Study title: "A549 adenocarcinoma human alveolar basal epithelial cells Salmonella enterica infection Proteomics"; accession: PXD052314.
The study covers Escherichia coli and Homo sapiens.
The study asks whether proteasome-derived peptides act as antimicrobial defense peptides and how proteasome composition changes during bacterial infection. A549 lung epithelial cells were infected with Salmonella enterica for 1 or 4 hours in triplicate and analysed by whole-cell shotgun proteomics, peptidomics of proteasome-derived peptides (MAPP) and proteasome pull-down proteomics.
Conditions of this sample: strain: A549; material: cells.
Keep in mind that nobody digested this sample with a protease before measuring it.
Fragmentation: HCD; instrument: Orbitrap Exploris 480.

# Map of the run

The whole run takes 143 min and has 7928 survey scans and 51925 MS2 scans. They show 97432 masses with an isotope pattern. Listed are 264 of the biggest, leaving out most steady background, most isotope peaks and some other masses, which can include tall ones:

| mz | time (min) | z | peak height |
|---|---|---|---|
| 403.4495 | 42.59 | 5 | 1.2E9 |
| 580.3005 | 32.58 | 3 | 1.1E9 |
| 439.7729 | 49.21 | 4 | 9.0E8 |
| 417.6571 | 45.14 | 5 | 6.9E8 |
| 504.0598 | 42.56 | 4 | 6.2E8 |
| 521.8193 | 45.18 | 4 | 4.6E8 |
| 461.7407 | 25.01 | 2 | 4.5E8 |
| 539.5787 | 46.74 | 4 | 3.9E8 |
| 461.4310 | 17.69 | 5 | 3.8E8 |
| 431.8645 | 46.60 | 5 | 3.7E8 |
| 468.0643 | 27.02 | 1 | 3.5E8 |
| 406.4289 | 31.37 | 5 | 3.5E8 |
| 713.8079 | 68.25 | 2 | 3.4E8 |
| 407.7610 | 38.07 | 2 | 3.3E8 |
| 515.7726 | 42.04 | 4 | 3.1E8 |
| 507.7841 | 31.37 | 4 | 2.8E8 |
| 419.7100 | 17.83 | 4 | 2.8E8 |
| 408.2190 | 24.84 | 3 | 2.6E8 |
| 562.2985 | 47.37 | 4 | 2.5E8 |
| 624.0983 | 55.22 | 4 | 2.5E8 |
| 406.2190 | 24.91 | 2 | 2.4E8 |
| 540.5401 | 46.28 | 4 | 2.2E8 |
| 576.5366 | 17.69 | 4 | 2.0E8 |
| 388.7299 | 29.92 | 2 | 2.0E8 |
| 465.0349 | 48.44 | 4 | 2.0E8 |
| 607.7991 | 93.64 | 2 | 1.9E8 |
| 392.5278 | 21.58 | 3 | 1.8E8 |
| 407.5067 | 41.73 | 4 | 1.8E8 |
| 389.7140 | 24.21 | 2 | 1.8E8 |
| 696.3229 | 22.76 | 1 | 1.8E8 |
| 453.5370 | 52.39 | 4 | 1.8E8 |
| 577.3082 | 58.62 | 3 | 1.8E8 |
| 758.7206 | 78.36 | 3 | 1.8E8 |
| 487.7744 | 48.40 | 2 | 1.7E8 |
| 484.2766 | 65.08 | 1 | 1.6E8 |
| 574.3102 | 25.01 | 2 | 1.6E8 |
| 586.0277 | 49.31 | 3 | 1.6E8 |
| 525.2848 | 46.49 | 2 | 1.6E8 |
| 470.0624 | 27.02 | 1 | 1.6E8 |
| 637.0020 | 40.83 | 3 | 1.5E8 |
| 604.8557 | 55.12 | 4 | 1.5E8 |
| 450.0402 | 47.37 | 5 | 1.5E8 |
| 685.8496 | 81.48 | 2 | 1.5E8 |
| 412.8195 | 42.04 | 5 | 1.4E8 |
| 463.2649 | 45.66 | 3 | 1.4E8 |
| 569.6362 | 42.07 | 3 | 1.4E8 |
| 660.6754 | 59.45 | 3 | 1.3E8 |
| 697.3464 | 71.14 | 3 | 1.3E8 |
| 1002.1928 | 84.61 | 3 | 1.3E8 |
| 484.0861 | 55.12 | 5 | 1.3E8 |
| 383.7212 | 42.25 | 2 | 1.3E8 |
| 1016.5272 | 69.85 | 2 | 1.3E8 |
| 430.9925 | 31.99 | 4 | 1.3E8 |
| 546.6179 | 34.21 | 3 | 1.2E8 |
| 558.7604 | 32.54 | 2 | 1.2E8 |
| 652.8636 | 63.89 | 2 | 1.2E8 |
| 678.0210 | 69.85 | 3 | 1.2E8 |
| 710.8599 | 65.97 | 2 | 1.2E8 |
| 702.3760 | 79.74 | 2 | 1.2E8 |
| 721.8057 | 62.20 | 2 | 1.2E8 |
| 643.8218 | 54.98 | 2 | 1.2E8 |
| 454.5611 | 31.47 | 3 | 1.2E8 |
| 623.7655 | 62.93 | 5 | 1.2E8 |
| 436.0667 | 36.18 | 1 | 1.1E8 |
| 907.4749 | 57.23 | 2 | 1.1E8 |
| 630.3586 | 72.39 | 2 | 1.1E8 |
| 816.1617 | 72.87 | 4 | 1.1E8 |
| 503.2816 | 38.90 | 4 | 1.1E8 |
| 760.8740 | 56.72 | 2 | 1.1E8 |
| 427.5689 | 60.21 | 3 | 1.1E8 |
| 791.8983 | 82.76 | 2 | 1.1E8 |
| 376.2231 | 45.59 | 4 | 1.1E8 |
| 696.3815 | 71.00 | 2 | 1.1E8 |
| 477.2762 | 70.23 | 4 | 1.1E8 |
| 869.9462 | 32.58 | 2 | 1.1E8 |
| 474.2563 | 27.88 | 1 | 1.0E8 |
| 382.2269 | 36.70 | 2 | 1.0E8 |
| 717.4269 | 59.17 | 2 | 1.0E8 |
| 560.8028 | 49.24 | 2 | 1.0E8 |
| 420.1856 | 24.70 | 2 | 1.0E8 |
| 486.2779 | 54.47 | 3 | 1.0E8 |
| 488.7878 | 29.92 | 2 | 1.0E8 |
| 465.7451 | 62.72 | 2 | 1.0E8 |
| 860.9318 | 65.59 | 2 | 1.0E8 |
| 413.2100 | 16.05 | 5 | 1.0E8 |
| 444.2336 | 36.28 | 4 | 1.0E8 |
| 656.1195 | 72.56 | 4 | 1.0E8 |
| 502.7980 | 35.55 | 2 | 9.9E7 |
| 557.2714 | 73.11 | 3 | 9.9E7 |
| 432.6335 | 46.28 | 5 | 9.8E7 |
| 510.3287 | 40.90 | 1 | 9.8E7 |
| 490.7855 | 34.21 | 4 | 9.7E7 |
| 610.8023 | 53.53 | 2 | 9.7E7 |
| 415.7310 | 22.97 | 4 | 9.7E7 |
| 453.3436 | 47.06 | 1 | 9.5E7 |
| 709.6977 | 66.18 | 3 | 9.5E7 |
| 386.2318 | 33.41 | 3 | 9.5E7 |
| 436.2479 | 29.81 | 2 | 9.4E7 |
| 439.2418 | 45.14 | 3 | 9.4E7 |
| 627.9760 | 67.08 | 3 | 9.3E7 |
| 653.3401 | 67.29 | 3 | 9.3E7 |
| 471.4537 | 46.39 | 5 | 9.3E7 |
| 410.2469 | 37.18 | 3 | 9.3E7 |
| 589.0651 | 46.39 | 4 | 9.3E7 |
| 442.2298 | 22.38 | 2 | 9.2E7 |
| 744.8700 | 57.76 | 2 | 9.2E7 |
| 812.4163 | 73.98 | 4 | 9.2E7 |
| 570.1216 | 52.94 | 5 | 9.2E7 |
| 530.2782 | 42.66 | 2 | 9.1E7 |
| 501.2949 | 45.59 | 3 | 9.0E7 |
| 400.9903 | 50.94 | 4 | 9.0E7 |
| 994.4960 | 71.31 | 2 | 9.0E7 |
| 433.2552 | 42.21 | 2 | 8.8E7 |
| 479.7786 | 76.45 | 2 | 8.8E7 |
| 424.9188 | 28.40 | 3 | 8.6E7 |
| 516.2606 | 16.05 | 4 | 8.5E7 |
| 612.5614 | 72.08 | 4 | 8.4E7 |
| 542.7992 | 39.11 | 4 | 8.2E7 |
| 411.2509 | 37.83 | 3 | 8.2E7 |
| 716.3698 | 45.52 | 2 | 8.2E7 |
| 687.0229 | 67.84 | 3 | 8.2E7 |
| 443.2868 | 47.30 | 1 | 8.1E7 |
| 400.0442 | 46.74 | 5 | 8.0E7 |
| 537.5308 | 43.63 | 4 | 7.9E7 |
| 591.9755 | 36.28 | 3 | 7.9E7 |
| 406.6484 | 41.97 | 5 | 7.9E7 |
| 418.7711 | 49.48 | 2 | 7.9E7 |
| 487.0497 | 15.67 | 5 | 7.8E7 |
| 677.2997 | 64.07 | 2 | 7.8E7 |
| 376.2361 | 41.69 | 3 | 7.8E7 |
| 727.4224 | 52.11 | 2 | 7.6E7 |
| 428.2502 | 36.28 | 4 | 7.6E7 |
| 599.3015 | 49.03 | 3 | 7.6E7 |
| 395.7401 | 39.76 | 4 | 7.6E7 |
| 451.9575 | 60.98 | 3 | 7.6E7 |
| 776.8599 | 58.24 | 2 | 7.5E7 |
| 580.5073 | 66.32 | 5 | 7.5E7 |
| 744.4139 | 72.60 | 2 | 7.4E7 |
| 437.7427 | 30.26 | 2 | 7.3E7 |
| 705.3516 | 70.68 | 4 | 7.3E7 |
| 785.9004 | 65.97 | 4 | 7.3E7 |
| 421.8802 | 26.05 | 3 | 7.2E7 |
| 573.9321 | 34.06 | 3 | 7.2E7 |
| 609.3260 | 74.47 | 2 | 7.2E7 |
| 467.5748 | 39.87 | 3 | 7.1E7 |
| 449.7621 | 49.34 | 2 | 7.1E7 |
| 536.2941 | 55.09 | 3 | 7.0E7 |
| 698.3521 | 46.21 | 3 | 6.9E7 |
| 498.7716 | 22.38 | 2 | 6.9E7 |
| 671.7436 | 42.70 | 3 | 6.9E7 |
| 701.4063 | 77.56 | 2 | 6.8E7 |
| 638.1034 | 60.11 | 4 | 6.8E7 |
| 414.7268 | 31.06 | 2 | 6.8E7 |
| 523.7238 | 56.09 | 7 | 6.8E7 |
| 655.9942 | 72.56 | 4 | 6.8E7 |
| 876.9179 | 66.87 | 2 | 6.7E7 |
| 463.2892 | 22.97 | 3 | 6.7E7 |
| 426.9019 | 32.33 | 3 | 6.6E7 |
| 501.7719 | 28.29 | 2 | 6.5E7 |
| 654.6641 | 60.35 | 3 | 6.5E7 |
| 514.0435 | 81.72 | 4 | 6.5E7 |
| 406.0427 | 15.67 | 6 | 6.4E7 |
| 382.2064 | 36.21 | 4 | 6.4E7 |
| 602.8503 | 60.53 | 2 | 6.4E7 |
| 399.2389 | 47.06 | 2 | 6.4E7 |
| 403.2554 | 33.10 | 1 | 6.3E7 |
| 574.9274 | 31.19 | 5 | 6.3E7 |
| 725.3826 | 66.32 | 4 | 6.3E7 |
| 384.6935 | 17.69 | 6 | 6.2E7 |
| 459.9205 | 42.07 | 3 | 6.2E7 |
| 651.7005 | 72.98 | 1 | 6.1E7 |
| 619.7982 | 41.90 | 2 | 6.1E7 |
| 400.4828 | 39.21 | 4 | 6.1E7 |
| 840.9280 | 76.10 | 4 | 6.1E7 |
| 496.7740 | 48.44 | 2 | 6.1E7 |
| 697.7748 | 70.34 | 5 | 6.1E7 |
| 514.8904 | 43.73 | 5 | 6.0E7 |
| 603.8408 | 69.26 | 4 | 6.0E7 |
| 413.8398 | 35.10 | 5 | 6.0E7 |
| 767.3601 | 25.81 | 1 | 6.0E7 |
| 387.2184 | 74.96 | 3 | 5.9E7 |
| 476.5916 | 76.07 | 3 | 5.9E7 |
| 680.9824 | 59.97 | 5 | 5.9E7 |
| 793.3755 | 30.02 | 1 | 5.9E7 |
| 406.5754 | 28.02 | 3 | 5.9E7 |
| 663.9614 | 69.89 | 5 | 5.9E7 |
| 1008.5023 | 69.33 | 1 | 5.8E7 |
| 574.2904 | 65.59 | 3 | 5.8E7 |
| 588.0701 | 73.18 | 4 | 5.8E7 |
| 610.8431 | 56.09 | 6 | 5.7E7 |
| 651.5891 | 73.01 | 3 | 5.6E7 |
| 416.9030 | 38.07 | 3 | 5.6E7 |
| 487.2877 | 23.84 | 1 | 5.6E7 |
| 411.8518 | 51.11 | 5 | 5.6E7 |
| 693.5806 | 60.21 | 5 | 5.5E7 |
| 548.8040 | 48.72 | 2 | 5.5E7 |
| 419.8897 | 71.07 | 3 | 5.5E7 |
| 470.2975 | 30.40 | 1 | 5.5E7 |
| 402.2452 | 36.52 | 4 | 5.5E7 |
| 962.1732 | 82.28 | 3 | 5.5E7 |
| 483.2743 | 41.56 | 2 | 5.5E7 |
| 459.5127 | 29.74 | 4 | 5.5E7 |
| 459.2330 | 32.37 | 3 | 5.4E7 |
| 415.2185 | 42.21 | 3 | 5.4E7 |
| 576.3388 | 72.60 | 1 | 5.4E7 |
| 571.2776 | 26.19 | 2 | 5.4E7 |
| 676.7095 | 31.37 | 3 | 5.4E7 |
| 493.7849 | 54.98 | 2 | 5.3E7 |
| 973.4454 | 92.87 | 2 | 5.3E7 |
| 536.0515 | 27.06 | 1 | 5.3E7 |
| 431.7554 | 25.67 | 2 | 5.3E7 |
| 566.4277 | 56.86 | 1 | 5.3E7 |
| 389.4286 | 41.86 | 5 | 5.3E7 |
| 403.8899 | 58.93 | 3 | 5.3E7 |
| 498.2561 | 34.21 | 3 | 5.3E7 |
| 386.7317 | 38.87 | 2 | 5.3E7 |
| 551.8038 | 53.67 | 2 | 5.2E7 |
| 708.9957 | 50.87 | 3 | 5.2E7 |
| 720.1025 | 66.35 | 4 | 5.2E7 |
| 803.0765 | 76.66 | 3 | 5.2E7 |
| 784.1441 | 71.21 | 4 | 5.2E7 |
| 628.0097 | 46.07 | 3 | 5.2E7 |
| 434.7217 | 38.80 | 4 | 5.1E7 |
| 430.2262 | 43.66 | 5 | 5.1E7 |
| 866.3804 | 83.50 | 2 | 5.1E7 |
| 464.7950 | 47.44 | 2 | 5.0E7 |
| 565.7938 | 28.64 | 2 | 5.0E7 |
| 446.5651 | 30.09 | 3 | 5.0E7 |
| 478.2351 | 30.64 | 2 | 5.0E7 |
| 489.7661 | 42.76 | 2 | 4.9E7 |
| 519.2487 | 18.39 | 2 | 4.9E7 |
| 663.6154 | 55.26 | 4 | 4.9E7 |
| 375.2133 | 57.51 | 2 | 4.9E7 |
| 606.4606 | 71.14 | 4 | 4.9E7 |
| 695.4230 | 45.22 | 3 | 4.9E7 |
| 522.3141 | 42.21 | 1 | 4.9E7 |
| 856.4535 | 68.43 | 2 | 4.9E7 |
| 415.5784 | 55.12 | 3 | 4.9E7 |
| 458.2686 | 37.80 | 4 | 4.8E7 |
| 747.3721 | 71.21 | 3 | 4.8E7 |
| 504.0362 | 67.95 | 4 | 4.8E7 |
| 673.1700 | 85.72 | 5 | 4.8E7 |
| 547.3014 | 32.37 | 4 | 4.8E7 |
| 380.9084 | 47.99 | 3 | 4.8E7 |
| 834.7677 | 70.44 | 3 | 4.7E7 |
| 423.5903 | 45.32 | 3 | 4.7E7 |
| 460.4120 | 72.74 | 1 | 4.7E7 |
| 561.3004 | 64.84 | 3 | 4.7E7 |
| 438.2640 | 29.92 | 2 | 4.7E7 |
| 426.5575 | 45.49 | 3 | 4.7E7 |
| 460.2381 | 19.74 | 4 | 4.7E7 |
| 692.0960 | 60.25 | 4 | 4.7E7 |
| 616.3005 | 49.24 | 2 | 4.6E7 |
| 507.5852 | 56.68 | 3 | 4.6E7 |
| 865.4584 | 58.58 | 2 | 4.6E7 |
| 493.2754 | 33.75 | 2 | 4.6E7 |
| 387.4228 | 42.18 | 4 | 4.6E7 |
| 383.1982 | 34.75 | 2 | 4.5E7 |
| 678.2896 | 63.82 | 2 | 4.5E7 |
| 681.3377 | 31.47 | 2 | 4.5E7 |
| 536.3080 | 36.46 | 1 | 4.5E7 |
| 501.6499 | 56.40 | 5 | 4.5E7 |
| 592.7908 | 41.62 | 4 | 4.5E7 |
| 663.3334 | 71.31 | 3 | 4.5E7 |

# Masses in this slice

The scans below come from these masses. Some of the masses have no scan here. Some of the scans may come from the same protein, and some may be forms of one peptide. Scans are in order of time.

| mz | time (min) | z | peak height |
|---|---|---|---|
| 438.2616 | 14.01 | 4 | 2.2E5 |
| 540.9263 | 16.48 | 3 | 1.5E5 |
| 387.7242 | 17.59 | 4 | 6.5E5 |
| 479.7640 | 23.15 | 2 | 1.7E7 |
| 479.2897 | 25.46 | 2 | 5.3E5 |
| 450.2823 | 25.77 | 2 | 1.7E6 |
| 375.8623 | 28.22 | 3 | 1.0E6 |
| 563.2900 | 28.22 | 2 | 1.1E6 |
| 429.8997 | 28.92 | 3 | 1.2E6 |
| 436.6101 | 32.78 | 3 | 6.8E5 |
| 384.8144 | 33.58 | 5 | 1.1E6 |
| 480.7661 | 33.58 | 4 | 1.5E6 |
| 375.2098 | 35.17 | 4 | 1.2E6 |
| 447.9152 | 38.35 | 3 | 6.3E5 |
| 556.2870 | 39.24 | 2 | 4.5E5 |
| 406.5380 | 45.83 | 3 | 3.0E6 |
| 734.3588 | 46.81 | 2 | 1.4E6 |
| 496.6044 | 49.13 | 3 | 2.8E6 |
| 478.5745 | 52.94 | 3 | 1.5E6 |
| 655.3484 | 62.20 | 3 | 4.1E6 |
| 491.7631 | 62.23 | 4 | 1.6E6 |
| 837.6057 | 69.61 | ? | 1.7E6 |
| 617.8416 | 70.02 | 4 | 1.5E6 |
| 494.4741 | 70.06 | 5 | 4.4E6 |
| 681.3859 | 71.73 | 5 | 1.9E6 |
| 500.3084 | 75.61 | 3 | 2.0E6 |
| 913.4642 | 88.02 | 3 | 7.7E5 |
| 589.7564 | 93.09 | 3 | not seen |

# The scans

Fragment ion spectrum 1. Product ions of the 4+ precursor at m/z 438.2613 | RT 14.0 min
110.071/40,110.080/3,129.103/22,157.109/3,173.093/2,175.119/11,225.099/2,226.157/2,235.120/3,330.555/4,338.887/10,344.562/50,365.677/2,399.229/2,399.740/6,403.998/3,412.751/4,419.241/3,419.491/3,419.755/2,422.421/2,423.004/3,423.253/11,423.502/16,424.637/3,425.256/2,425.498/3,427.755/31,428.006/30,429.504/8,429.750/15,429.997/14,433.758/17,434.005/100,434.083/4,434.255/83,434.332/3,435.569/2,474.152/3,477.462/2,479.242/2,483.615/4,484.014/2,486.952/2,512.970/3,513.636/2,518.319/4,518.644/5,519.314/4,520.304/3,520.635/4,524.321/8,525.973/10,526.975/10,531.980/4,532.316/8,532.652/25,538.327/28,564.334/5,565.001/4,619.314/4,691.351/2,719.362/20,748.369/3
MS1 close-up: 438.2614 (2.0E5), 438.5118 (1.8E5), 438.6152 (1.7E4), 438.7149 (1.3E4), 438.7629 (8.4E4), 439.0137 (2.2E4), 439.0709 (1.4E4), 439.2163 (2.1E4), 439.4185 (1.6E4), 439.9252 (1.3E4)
Leading candidate: none found

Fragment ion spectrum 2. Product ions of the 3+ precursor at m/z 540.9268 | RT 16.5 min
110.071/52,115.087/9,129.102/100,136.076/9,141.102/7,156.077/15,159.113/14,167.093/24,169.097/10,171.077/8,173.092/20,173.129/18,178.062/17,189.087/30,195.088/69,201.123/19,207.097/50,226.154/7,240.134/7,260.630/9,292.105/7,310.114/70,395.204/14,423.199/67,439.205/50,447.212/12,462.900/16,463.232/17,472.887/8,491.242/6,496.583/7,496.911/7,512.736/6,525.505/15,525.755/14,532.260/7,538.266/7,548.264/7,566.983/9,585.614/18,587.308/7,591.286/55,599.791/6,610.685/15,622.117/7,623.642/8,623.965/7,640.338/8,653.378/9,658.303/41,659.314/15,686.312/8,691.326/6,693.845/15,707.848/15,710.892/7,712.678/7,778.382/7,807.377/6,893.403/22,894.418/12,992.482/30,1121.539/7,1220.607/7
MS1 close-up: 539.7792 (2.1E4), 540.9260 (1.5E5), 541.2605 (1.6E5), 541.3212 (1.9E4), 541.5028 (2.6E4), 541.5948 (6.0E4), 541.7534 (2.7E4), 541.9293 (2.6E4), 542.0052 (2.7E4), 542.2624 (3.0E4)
Leading candidate: GHDLPASEKHQDVTS
Est. probability: 0.99
From: Molybdenum cofactor sulfurase (MOCOS, Q96EN8)
Fragment annotation:
imm(H): 110.071
internal PA-CO: 141.102
a2: 167.093
internal PA: 169.097
internal VT-CO: 173.129
y2-H2O: 189.087
b2: 195.088
internal VT: 201.123
y2: 207.097
b5++: 260.630
b3-H2O: 292.105
b3: 310.114
a4: 395.204
b4: 423.199
internal HDLP: 463.232
b6: 591.286
y11++: 599.791
b12++: 658.303
y6: 686.312
b13++: 707.848
b8: 807.377

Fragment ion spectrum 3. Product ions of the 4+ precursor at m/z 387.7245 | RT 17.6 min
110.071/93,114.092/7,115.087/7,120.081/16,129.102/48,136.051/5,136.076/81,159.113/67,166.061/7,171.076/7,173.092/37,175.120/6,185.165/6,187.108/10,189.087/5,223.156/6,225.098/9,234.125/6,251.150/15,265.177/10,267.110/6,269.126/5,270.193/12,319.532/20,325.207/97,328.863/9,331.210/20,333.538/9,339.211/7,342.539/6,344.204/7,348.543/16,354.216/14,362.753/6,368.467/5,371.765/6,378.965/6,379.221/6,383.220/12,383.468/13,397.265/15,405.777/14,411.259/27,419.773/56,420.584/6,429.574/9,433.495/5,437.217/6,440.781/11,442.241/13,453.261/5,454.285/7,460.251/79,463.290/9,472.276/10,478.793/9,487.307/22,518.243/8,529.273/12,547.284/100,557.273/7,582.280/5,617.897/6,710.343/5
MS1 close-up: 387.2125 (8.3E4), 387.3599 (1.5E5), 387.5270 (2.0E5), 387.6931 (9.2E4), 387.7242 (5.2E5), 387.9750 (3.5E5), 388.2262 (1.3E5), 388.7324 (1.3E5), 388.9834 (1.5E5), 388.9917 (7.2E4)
Leading candidate: RLLRKGNYSERVG
Est. probability: 0.99
From: Histone H2A type 1-D (H2AC7, P20671) (or a close relative)
Fragment annotation:
imm(Y): 136.076
b2: 270.193
y3: 331.210
b6++: 362.753
precursor-H2O++++: 383.220
precursor-NH3++++: 383.468
b7-NH3++: 411.259
b7++: 419.773
y4-H2O: 442.241
y4: 460.251
y5-H2O: 529.273
y5: 547.284
y6: 710.343

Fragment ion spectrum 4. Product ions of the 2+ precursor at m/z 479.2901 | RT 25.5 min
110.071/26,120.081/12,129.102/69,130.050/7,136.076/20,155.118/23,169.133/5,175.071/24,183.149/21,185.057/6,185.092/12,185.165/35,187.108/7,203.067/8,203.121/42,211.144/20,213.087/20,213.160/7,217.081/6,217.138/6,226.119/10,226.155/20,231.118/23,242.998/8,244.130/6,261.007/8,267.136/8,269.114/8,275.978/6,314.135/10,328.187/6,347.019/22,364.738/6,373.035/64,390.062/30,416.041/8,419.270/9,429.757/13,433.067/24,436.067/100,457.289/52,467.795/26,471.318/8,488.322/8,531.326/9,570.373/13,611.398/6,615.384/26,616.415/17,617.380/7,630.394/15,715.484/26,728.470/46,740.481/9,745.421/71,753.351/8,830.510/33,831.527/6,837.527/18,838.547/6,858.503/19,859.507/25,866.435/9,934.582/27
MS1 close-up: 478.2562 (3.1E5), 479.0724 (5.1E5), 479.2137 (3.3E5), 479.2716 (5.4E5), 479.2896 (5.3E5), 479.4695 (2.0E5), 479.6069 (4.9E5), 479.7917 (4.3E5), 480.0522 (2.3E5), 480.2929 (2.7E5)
Leading candidate: VLDVVRKE
Est. probability: 0.75
Fragment annotation:
y1-H2O: 130.050
a2: 185.165
b2: 213.160
b3: 328.187
y7++: 429.757
y4: 531.326
y5: 630.394
y6: 745.421
y7: 858.503
Further peaks fit a co-eluting peptide: DSGNKPPGLLPRKG (3+, m/z 479.27): b2 203.067, y4 457.289, y5 570.373, y7 740.481, b8 753.351, y8 837.527, b9 866.435, y9 934.582

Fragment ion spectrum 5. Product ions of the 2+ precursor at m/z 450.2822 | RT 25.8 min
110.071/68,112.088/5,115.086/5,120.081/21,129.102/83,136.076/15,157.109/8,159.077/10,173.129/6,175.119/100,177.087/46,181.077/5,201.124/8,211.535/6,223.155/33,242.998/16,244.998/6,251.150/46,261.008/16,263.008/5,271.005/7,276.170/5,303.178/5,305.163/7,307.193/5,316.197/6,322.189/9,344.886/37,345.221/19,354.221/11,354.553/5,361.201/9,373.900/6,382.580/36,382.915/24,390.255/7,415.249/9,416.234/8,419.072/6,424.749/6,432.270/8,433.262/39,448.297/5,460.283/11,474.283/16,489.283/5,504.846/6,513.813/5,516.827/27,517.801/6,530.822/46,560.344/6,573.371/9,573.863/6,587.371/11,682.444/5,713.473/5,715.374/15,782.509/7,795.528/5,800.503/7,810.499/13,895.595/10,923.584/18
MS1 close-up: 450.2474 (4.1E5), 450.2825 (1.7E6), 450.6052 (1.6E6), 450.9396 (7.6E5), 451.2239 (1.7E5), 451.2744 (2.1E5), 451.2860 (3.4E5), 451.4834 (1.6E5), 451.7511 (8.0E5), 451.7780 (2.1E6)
Leading candidate: unknown

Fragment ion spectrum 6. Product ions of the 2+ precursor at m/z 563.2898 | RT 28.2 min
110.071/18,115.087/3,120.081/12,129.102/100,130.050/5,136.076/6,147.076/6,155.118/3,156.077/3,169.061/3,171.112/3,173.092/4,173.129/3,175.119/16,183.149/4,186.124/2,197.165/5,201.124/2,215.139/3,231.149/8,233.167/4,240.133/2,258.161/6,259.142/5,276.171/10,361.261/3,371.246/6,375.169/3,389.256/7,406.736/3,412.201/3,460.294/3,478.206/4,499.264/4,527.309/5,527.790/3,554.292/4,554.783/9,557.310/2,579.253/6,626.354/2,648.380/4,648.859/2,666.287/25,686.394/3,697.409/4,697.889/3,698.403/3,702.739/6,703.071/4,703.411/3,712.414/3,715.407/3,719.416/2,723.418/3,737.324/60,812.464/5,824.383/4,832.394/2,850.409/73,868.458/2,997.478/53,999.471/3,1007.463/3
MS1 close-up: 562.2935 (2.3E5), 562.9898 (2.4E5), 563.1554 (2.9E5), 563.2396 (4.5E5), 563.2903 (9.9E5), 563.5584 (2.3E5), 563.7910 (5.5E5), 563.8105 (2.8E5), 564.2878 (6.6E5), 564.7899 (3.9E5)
Leading candidate: KFIASTGMDR
Est. probability: 0.99
From: Pre-mRNA-processing factor 19 (PRPF19, Q9UMS4)
Fragment annotation:
imm(F): 120.081
y1: 175.119
b2-H2O: 258.161
b2-NH3: 259.142
b2: 276.171
a3: 361.261
b3-H2O: 371.246
b3: 389.256
b4: 460.294
y4: 478.206
precursor-H2O++: 554.292
precursor-NH3++: 554.783
y5: 579.253
b6: 648.380
y6: 666.287
y7: 737.324
y8-H2O: 832.394
y8: 850.409
y9: 997.478

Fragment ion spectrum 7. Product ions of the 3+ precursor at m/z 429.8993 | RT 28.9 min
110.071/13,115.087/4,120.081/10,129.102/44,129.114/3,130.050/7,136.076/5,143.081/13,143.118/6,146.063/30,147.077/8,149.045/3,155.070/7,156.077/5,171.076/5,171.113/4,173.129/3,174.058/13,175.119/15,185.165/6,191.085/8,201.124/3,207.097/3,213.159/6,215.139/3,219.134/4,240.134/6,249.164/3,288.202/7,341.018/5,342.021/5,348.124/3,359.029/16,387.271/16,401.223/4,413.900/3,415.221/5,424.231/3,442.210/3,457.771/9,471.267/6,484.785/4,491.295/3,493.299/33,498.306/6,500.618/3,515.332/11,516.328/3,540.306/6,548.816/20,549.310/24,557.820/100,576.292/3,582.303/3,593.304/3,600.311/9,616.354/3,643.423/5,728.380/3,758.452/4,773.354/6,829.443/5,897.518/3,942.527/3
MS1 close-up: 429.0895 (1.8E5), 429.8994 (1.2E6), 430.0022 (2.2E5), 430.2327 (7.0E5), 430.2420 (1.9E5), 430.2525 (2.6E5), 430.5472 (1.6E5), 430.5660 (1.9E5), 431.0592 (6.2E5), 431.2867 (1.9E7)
Leading candidate: [Acetyl]-MEARDKQVLR
Est. probability: 0.99
From: Death domain-containing protein CRADD (CRADD, P78560)
Fragment annotation:
imm(R): 129.114
a1: 146.063
b1: 174.058
y1: 175.119
internal VL-CO: 185.165
internal VL: 213.159
y2: 288.202
y3: 387.271
b7-H2O++: 442.210
internal ARDK: 471.267
y8-NH3++: 484.785
y8++: 493.299
y4-NH3: 498.306
y4: 515.332
y9-H2O++: 548.816
y9-NH3++: 549.310
y9++: 557.820
y5: 643.423
y6: 758.452
b6: 773.354
y7-NH3: 897.518

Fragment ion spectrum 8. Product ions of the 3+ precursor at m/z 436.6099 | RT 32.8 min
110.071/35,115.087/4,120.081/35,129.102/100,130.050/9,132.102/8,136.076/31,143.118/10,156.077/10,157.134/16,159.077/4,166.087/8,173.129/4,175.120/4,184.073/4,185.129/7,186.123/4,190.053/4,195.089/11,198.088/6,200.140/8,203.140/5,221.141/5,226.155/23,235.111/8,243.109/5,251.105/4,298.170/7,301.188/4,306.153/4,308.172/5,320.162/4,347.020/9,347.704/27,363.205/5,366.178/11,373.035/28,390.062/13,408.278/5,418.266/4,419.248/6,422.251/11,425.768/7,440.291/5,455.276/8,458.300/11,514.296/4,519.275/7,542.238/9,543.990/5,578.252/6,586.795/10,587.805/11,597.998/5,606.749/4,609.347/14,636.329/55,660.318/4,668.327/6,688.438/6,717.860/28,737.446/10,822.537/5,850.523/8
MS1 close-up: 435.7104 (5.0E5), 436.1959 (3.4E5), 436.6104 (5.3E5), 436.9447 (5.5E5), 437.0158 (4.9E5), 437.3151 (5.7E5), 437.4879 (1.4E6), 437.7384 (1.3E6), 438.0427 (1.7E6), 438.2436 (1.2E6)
Leading candidate: ALRNPGKIPKTL
Est. probability: 0.90
From: N-terminal kinase-like protein (SCYL1, Q96KG9)
Fragment annotation:
y1: 132.102
a2: 157.134
b2: 185.129
y4-NH3++: 221.141
b8++: 425.768
y4-H2O: 440.291
b4: 455.276
y4: 458.300
b6: 609.347
b7: 737.446
a8: 822.537
b8: 850.523

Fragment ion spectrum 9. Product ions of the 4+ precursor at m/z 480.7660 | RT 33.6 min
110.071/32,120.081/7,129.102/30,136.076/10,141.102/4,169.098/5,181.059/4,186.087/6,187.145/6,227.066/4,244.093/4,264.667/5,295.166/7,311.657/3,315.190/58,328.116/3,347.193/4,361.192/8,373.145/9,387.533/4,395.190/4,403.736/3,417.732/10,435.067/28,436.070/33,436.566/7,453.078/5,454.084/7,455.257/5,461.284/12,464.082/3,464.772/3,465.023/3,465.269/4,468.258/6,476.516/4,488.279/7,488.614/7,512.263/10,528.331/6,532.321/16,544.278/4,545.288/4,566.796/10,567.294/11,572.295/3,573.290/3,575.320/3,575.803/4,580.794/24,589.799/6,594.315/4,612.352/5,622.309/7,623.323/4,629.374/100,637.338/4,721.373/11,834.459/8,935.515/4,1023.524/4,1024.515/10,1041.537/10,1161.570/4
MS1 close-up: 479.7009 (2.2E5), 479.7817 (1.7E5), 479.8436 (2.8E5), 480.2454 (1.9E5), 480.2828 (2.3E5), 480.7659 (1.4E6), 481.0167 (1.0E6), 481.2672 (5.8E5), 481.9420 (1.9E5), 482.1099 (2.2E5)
Leading candidate: QDTLVQRAEHIPAGKRT
Est. probability: 0.98
From: PDZ and LIM domain protein 5 (PDLIM5, Q96HC4)
Fragment annotation:
imm(H): 110.071
internal PA-CO: 141.102
internal PA: 169.098
b2-NH3: 227.066
b2: 244.093
y6++: 315.190
b3-NH3: 328.116
y12+++: 455.257
y4: 461.284
y13+++: 488.279
y13+++ 13C: 488.614
b9-H2O++: 512.263
y5: 532.321
b10-H2O++: 580.794
b10++: 589.799
y6-NH3: 612.352
y6: 629.374
b11-H2O++: 637.338
b9-H2O: 1023.524
b9-NH3: 1024.515
b9: 1041.537
b10-NH3: 1161.570

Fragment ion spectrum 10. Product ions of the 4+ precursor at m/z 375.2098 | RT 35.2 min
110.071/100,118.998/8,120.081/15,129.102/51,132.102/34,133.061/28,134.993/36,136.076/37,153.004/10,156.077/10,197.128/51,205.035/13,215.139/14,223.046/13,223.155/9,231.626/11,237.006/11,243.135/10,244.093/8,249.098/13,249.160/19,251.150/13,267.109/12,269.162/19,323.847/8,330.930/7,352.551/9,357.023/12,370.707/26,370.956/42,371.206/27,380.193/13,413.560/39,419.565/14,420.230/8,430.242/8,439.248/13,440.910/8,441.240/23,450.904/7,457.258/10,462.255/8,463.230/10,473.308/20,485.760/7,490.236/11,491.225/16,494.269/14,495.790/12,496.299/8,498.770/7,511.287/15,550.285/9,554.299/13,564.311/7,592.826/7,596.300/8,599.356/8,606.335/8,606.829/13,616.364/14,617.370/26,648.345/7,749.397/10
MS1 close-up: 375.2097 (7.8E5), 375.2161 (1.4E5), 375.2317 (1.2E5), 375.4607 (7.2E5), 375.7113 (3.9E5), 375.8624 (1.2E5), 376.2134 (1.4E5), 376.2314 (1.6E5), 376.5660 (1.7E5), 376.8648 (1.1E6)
Leading candidate: QLEHIKTHELHL
Est. probability: 0.99
From: Tyrosine-protein kinase CSK (CSK, P41240)
Fragment annotation:
imm(H): 110.071
y1: 132.102
y2-H2O: 251.150
y2: 269.162
precursor-H2O++++: 370.707
precursor-NH3++++: 370.956
precursor-NH3++++ 13C: 371.206
internal LEH: 380.193
y10+++: 419.565
y7-H2O++: 430.242
y7++: 439.248
y11+++: 457.258
b8-NH3++: 485.760
b4-H2O: 490.236
b4-NH3: 491.225
b8++: 494.269
y8++: 495.790
y4: 511.287
b9-NH3++: 550.285
b10-H2O++: 606.335
b10-NH3++: 606.829
y5: 648.345
y6: 749.397

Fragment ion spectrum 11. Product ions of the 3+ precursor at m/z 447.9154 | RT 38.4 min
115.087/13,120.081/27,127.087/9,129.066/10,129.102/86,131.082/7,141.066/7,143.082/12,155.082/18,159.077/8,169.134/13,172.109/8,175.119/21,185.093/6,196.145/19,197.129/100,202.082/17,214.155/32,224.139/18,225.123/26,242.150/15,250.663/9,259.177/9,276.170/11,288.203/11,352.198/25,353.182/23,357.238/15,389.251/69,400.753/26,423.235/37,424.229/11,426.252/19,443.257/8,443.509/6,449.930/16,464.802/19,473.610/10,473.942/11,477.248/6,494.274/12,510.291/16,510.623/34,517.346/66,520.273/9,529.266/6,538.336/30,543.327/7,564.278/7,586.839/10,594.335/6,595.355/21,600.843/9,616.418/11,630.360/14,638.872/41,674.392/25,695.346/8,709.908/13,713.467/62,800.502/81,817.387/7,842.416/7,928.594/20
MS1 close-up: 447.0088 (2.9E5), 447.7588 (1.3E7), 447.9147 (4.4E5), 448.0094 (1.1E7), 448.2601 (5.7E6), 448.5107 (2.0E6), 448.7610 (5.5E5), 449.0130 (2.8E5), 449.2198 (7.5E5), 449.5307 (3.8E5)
Leading candidate: EDLVGDPVKTLR
Est. probability: 0.95
From: Carbohydrate sulfotransferase 2 (CHST2, Q9Y4C5)
Fragment annotation:
y1: 175.119
y4-NH3++: 250.663
y4++: 259.177
y2: 288.203
y6++: 357.238
y3: 389.251
y8++: 443.257
b9++: 477.248
y4: 517.346
y5: 616.418
y6: 713.467

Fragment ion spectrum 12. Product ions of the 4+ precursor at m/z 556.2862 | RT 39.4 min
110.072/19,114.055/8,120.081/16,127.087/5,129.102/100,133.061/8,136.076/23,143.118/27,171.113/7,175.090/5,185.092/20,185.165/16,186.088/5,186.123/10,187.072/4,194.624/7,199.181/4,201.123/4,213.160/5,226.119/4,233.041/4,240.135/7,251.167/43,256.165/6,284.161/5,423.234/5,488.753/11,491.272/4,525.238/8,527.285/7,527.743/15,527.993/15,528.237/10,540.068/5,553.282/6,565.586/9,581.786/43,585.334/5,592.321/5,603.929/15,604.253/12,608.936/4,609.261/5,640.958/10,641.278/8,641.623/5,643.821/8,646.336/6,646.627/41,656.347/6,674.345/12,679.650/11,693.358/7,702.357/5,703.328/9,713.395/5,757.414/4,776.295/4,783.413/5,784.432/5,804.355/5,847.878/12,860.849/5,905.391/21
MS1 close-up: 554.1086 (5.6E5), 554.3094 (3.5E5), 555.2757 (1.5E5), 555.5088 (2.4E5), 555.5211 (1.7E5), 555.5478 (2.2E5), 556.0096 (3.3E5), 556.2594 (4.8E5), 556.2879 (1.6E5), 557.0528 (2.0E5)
Leading candidate: no confident match

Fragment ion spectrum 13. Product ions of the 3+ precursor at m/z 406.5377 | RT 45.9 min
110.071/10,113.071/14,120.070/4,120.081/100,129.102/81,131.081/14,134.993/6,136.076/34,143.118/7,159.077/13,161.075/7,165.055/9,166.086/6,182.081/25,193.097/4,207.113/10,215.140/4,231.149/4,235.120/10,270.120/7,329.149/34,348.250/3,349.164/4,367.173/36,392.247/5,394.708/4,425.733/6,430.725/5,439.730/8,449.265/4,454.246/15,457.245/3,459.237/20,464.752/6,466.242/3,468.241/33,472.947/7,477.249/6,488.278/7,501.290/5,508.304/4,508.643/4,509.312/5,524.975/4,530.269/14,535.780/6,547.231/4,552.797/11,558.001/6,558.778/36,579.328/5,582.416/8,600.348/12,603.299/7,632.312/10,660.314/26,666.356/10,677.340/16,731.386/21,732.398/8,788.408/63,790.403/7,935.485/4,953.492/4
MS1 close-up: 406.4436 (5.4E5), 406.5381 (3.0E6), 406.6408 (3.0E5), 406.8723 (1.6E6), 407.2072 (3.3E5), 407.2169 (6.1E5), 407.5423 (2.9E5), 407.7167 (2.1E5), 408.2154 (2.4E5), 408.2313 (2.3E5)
Leading candidate: TGMDRSLKFY
Est. probability: 0.98
From: Pre-mRNA-processing factor 19 (PRPF19, Q9UMS4)
Fragment annotation:
imm(F): 120.081
a2: 131.081
imm(Y): 136.076
b2: 159.077
y1: 182.081
y2: 329.149
y3: 457.245
y7++: 464.752
y8++: 530.269
y9++: 558.778

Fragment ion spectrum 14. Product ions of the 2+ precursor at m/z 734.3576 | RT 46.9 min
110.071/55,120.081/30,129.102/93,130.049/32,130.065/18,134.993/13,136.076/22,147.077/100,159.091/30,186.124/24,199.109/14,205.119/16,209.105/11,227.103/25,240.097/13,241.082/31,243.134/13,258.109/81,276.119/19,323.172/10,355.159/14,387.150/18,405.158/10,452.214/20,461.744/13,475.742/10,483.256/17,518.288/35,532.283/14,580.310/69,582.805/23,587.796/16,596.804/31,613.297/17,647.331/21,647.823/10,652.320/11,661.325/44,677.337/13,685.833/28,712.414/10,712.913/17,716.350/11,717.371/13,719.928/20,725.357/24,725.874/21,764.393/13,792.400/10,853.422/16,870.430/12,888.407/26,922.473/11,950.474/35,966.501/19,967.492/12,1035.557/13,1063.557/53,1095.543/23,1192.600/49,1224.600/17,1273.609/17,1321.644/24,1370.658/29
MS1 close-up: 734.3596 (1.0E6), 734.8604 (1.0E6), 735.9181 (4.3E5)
Leading candidate: PPGAEKPSWLEEQ
Est. probability: 0.99
From: Arfaptin-2 (ARFIP2, P53365)
Fragment annotation:
y1-NH3: 130.049
y1: 147.077
imm(W): 159.091
internal LE: 243.134
y2-H2O: 258.109
y2: 276.119
b4: 323.172
internal PGAE: 355.159
y3-H2O: 387.150
y3: 405.158
b5: 452.214
b9++: 475.742
internal PGAEK: 483.256
b10++: 532.283
b6: 580.310
b11-H2O++: 587.796
b11++: 596.804
internal PSWLE: 613.297
b12-H2O++: 652.320
b12++: 661.325
y12++: 685.833
precursor-H2O++: 725.357
b8: 764.393
y7: 888.407
a9: 922.473
b9: 950.474
a10: 1035.557
b10: 1063.557
b11: 1192.600
y11: 1273.609
b12: 1321.644
y12: 1370.658

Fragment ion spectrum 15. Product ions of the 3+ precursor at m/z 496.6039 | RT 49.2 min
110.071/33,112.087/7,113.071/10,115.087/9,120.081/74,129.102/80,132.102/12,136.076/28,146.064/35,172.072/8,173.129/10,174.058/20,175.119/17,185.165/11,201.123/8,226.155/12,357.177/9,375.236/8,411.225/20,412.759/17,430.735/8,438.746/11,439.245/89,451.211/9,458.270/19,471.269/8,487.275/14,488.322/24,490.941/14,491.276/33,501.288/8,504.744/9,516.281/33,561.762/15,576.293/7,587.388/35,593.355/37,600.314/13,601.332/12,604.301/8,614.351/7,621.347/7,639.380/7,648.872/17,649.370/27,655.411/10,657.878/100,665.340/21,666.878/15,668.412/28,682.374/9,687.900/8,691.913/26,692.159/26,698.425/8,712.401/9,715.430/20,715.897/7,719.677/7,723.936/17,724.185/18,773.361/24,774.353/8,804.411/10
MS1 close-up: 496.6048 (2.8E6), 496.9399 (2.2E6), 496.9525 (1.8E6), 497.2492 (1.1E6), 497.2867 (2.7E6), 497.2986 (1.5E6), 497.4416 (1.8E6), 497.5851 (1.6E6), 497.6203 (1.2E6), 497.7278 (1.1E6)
Against scan 7, this peptide measures about 200.11 Da heavier. Shared peaks include scan 7's b1 and b6. Shifted by that mass, divided by the ion's charge: scan 7's y1 to 375.236 (y3 here), y2 to 488.322 (y4 here), y3 to 587.388 (y5 here), y8++ to 593.355 (y10++ here), y9++ to 657.878 (y11++ here).
Leading candidate: [Acetyl]-MEARDKQVLRSL
Est. probability: 0.99
From: Death domain-containing protein CRADD (CRADD, P78560)
Fragment annotation:
imm(R-NH3): 112.087
y1: 132.102
a1: 146.064
b1: 174.058
y2-H2O: 201.123
y3: 375.236
b7++: 451.211
y8-NH3++: 471.269
y4: 488.322
y5: 587.388
y10++: 593.355
y11-H2O++: 648.872
y11-NH3++: 649.370
y11++: 657.878
y6-NH3: 698.425
b6: 773.361

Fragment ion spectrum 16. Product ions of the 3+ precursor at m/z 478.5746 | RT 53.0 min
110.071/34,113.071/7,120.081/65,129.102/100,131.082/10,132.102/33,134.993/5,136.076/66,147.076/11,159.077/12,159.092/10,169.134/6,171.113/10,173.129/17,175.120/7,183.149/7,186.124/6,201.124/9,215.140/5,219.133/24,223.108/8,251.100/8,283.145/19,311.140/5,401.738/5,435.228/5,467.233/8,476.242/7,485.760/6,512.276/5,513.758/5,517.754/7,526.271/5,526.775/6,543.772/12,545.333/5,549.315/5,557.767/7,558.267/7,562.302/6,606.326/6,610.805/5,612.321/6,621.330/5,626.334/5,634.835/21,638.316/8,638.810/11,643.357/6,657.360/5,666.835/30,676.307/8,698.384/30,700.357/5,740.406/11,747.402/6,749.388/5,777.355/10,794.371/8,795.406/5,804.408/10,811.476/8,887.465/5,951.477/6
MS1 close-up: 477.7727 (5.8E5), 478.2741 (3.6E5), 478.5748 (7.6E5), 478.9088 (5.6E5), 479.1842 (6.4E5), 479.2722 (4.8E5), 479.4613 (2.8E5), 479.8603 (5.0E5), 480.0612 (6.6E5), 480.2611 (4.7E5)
Leading candidate: TGM[Oxidation]DRSLKFYSL
Est. probability: 0.90
From: Pre-mRNA-processing factor 19 (PRPF19, Q9UMS4)
Fragment annotation:
imm(F): 120.081
a2: 131.082
y1: 132.102
imm(Y): 136.076
b2: 159.077
y2-H2O: 201.124
y2: 219.133
b9-H2O++: 517.754
y11-CH4SO++: 634.835
y5: 657.360
y11++: 666.835
b7: 777.355

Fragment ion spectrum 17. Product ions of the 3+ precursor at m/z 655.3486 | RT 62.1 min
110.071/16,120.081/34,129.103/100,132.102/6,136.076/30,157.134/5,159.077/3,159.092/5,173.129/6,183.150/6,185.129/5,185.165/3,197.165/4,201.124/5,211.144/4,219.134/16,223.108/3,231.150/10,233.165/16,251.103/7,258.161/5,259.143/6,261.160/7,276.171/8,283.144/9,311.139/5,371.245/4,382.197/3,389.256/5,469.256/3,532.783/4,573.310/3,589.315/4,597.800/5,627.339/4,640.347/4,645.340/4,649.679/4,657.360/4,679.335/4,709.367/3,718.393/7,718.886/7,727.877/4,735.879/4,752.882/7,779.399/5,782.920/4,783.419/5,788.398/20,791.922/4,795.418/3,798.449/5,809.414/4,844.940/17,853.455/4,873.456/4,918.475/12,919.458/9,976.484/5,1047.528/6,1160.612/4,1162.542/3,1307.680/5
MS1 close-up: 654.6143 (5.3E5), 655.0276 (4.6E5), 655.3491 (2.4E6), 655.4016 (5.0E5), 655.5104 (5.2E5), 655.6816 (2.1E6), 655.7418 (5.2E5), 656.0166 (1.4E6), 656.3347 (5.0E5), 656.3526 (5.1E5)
Against scan 16, this peptide measures about 530.32 Da heavier. Recurring here: scan 16's y1, y2 and y5. Shifted by that mass: that scan's b7 to 1307.680 (b12 here).
Leading candidate: KFIASTGMDRSLKFYSL
Est. probability: 0.99
From: Pre-mRNA-processing factor 19 (PRPF19, Q9UMS4)
Fragment annotation:
imm(F): 120.081
y1: 132.102
imm(Y): 136.076
internal IA-CO: 157.134
internal AS: 159.077
internal IA: 185.129
y2-H2O: 201.124
y2: 219.134
internal YS-CO: 223.108
internal FI-CO: 233.165
internal YS: 251.103
b2-H2O: 258.161
b2-NH3: 259.143
internal FI: 261.160
b2: 276.171
internal FY-CO: 283.144
internal FY: 311.139
b3-H2O: 371.245
y3: 382.197
b3: 389.256
b11++: 597.800
b12-H2O++: 645.340
precursor-NH3+++: 649.679
y5: 657.360
y12++: 709.367
b13++: 718.393
y13++: 752.882
y14-H2O++: 779.399
b14-H2O++: 782.920
b14-NH3++: 783.419
y14++: 788.398
b14++: 791.922
y15++: 844.940
b15++: 873.456
y16++: 918.475
b12: 1307.680

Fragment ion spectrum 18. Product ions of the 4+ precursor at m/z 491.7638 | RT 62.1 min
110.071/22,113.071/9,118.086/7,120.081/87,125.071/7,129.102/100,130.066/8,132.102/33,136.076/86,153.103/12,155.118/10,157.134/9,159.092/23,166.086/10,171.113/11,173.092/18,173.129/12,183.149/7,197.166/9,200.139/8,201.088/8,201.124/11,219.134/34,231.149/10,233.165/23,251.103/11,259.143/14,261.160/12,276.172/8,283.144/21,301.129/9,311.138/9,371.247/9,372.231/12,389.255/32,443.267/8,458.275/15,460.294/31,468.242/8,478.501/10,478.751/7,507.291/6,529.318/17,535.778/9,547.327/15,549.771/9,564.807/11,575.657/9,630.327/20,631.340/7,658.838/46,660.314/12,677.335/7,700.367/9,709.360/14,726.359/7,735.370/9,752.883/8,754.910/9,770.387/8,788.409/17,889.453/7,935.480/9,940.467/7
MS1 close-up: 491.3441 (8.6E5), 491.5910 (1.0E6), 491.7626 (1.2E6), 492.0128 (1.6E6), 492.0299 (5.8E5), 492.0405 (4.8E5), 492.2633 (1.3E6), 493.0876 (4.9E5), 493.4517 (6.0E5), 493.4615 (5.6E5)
Same neutral mass as scan 17, in a different charge state and at about the same time. Recurring here: scan 17's b2, b3, y1, y2, y12++, y13++ and y14++.
Leading candidate: KFIASTGMDRSLKFYSL
Est. probability: 0.99
From: Pre-mRNA-processing factor 19 (PRPF19, Q9UMS4)
Fragment annotation:
imm(F): 120.081
y1: 132.102
imm(Y): 136.076
y2-H2O: 201.124
y2: 219.134
internal FI-CO: 233.165
internal YS: 251.103
b2-NH3: 259.143
internal FI: 261.160
b2: 276.172
internal FY-CO: 283.144
internal FY: 311.138
b3-H2O: 371.247
b3-NH3: 372.231
b3: 389.255
b4-NH3: 443.267
b4: 460.294
y8++: 507.291
b5-H2O: 529.318
b5: 547.327
y9++: 564.807
y10++: 630.327
b6-NH3: 631.340
y11++: 658.838
y12-H2O++: 700.367
y12++: 709.360
y13++: 752.883
y14++: 788.409

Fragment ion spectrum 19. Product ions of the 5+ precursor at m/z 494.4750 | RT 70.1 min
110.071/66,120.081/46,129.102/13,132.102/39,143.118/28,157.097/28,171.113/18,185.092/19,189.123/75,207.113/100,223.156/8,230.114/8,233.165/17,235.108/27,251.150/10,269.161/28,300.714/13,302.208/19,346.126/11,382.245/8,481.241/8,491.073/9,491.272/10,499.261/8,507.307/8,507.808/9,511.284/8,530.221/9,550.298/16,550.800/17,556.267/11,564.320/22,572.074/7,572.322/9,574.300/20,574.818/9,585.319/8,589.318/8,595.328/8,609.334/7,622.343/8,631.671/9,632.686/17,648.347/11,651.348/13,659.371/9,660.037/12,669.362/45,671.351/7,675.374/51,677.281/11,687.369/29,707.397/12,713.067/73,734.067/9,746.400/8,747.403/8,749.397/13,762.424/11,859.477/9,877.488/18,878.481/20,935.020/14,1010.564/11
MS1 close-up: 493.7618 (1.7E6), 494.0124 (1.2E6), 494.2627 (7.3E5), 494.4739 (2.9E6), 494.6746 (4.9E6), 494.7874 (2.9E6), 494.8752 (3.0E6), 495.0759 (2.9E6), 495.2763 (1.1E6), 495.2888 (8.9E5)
Compared with scan 10, this peptide measures about 970.53 Da heavier. Recurring here: scan 10's y1, y2, y4, y5 and y6.
Leading candidate: PSFLQLREQLEHIKTHELHL
Est. probability: 0.99
From: Tyrosine-protein kinase CSK (CSK, P41240)
Fragment annotation:
imm(H): 110.071
imm(F): 120.081
y1: 132.102
a2: 157.097
b2: 185.092
internal SF-CO: 207.113
internal SF: 235.108
y2-H2O: 251.150
y2: 269.161
y3: 382.245
internal THEL: 481.241
precursor-NH3^5: 491.073
precursor-NH3^5 13C: 491.272
y4: 511.284
b9++: 550.298
b9++ 13C: 550.800
y9++: 564.320
y15+++: 632.686
y5: 648.347
b6-NH3: 669.362
y16+++: 675.374
y17+++: 713.067
b18+++: 734.067
y6: 749.397
y7-H2O: 859.477
y7: 877.488

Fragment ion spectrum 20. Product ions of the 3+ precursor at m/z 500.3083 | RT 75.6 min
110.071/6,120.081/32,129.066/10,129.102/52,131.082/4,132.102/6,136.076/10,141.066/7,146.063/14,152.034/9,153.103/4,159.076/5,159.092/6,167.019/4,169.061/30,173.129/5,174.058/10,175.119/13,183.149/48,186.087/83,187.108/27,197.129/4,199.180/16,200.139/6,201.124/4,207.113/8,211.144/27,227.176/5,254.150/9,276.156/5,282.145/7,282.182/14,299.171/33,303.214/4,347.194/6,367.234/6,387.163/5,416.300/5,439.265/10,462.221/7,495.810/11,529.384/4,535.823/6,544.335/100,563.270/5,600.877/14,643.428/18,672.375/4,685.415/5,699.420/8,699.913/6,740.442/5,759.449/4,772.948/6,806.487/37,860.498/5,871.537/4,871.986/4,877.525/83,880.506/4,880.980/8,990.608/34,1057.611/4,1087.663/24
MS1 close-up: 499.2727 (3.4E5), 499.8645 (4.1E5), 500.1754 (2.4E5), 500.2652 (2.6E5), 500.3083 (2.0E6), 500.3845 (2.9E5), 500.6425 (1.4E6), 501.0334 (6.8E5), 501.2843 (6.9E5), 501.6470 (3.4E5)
Leading candidate: GQLLPLAYNLLKR
Est. probability: 0.99
From: Histone PARylation factor 1 (HPF1, Q9NWY4) (or a close relative)
Fragment annotation:
imm(Y): 136.076
b2-NH3: 169.061
y1: 175.119
internal LP-CO: 183.149
b2: 186.087
internal LL-CO: 199.180
y3-NH3++: 200.139
internal LP: 211.144
internal LL: 227.176
b3-NH3: 282.145
internal PLA: 282.182
b3: 299.171
y2: 303.214
y3: 416.300
y7++: 439.265
y8++: 495.810
y4: 529.384
y9-NH3++: 535.823
y9++: 544.335
y10++: 600.877
y5: 643.428
internal PLAYNL: 672.375
y6: 806.487
y7-NH3: 860.498
y7: 877.525
y8: 990.608
y9: 1087.663

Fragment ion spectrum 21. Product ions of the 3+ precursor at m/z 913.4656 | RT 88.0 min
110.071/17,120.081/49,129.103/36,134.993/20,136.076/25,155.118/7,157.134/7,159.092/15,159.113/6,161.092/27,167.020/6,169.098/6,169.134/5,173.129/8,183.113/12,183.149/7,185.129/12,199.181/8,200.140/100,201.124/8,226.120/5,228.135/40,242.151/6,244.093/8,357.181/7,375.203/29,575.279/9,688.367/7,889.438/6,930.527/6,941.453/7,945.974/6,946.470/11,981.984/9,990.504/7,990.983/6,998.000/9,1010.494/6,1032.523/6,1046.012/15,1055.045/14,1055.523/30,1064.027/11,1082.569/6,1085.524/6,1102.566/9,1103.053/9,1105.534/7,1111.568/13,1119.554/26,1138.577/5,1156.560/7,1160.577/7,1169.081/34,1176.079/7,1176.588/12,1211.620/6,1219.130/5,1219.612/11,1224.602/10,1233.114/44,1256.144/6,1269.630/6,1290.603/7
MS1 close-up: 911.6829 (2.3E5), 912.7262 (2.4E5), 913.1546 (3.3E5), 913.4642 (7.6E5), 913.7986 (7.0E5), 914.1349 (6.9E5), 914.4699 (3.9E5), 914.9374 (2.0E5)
Leading candidate: NLFAEIIEEHLANRSQENIDQLAA
Est. probability: 0.90
From: Histone PARylation factor 1 (HPF1, Q9NWY4)
Fragment annotation:
imm(H): 110.071
imm(F): 120.081
internal LA-CO: 157.134
y2: 161.092
internal LA: 185.129
a2: 200.140
b2: 228.135
internal QL: 242.151
internal EN: 244.093
internal ENI: 357.181
b3: 375.203
b5: 575.279
b6: 688.367
b17++: 998.000
b18-H2O++: 1046.012
b19-H2O++: 1102.566
b19-NH3++: 1103.053
b19++: 1111.568
b20-NH3++: 1160.577
b20++: 1169.081
b21-NH3++: 1224.602
b21++: 1233.114

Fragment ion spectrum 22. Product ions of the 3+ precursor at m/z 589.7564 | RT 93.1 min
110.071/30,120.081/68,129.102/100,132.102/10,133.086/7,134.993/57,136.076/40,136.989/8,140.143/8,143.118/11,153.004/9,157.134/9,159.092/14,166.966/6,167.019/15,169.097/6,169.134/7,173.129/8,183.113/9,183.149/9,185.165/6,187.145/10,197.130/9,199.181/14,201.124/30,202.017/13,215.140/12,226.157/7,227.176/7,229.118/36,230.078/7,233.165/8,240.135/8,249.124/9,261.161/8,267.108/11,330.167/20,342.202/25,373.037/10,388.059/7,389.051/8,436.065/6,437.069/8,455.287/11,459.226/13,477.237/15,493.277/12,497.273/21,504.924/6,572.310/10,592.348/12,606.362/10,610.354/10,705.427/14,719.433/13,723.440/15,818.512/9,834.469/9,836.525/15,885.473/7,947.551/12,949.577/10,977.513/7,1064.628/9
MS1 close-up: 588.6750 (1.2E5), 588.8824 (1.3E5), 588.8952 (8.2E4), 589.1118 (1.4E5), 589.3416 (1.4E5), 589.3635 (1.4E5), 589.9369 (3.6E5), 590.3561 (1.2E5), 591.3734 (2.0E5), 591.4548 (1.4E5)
Leading candidate: no confident match
Some peaks fit a peptide that may have been co-isolated: LDLLLIHEVL (2+, m/z 589.36): y1 132.102, b2 229.118, b3 342.202, b4 455.287, y4 497.273, y5 610.354, y6 723.440, b7 818.512, y7 836.525, b8 947.551

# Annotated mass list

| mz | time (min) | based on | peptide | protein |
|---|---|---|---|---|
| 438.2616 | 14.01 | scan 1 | unassigned | - |
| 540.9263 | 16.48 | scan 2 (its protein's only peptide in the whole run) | GHDLPASEKHQDVTS | MOCOS (rests on one peptide) |
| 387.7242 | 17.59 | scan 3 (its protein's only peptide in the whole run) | RLLRKGNYSERVG | H2AC7 (or a close relative) (rests on one peptide) |
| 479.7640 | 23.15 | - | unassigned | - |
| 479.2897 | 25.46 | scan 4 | VLDVVRKE (uncertain) | - |
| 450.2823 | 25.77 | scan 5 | unassigned | - |
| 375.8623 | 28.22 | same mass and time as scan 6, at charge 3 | KFIASTGMDR | PRPF19 |
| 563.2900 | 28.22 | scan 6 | KFIASTGMDR | PRPF19 |
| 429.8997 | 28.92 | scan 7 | [Acetyl]-MEARDKQVLR | CRADD |
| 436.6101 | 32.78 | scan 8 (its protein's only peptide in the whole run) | ALRNPGKIPKTL | SCYL1 (rests on one peptide) |
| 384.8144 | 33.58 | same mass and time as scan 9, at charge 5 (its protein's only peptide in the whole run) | QDTLVQRAEHIPAGKRT | PDLIM5 (rests on one peptide) |
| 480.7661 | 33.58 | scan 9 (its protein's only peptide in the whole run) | QDTLVQRAEHIPAGKRT | PDLIM5 (rests on one peptide) |
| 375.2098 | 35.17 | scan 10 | QLEHIKTHELHL | CSK |
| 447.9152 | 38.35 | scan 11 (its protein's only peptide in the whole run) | EDLVGDPVKTLR | CHST2 (rests on one peptide) |
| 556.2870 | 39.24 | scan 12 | unassigned | - |
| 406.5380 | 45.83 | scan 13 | TGMDRSLKFY | PRPF19 |
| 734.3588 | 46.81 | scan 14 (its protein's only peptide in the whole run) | PPGAEKPSWLEEQ | ARFIP2 (rests on one peptide) |
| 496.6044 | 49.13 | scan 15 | [Acetyl]-MEARDKQVLRSL | CRADD |
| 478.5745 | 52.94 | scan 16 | TGM[Oxidation]DRSLKFYSL | PRPF19 |
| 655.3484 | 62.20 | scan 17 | KFIASTGMDRSLKFYSL | PRPF19 |
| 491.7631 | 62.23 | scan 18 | KFIASTGMDRSLKFYSL | PRPF19 |
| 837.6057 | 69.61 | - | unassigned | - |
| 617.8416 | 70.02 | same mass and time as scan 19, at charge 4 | PSFLQLREQLEHIKTHELHL | CSK |
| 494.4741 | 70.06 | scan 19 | PSFLQLREQLEHIKTHELHL | CSK |
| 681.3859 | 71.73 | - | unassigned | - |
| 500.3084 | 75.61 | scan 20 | GQLLPLAYNLLKR | HPF1 (or a close relative) |
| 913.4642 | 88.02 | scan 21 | NLFAEIIEEHLANRSQENIDQLAA | HPF1 |
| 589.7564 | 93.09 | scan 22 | unassigned | - |

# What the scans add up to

- Scans 6, 13, 16, 17 and 18: 4 peptides of Pre-mRNA-processing factor 19 (PRPF19, Q9UMS4). These scans cover residues 488-504 of its 504 residues.
- Scans 7 and 15: 2 peptides of Death domain-containing protein CRADD (CRADD, P78560). These scans cover residues 1-12 of its 199 residues.
- Scans 10 and 19: 2 peptides of Tyrosine-protein kinase CSK (CSK, P41240). These scans cover residues 431-450 of its 450 residues.
- Scans 20 and 21: 2 peptides of Histone PARylation factor 1 (HPF1, Q9NWY4). These scans cover residues 310-346 of its 346 residues. 1 of the peptides could also come from a close relative.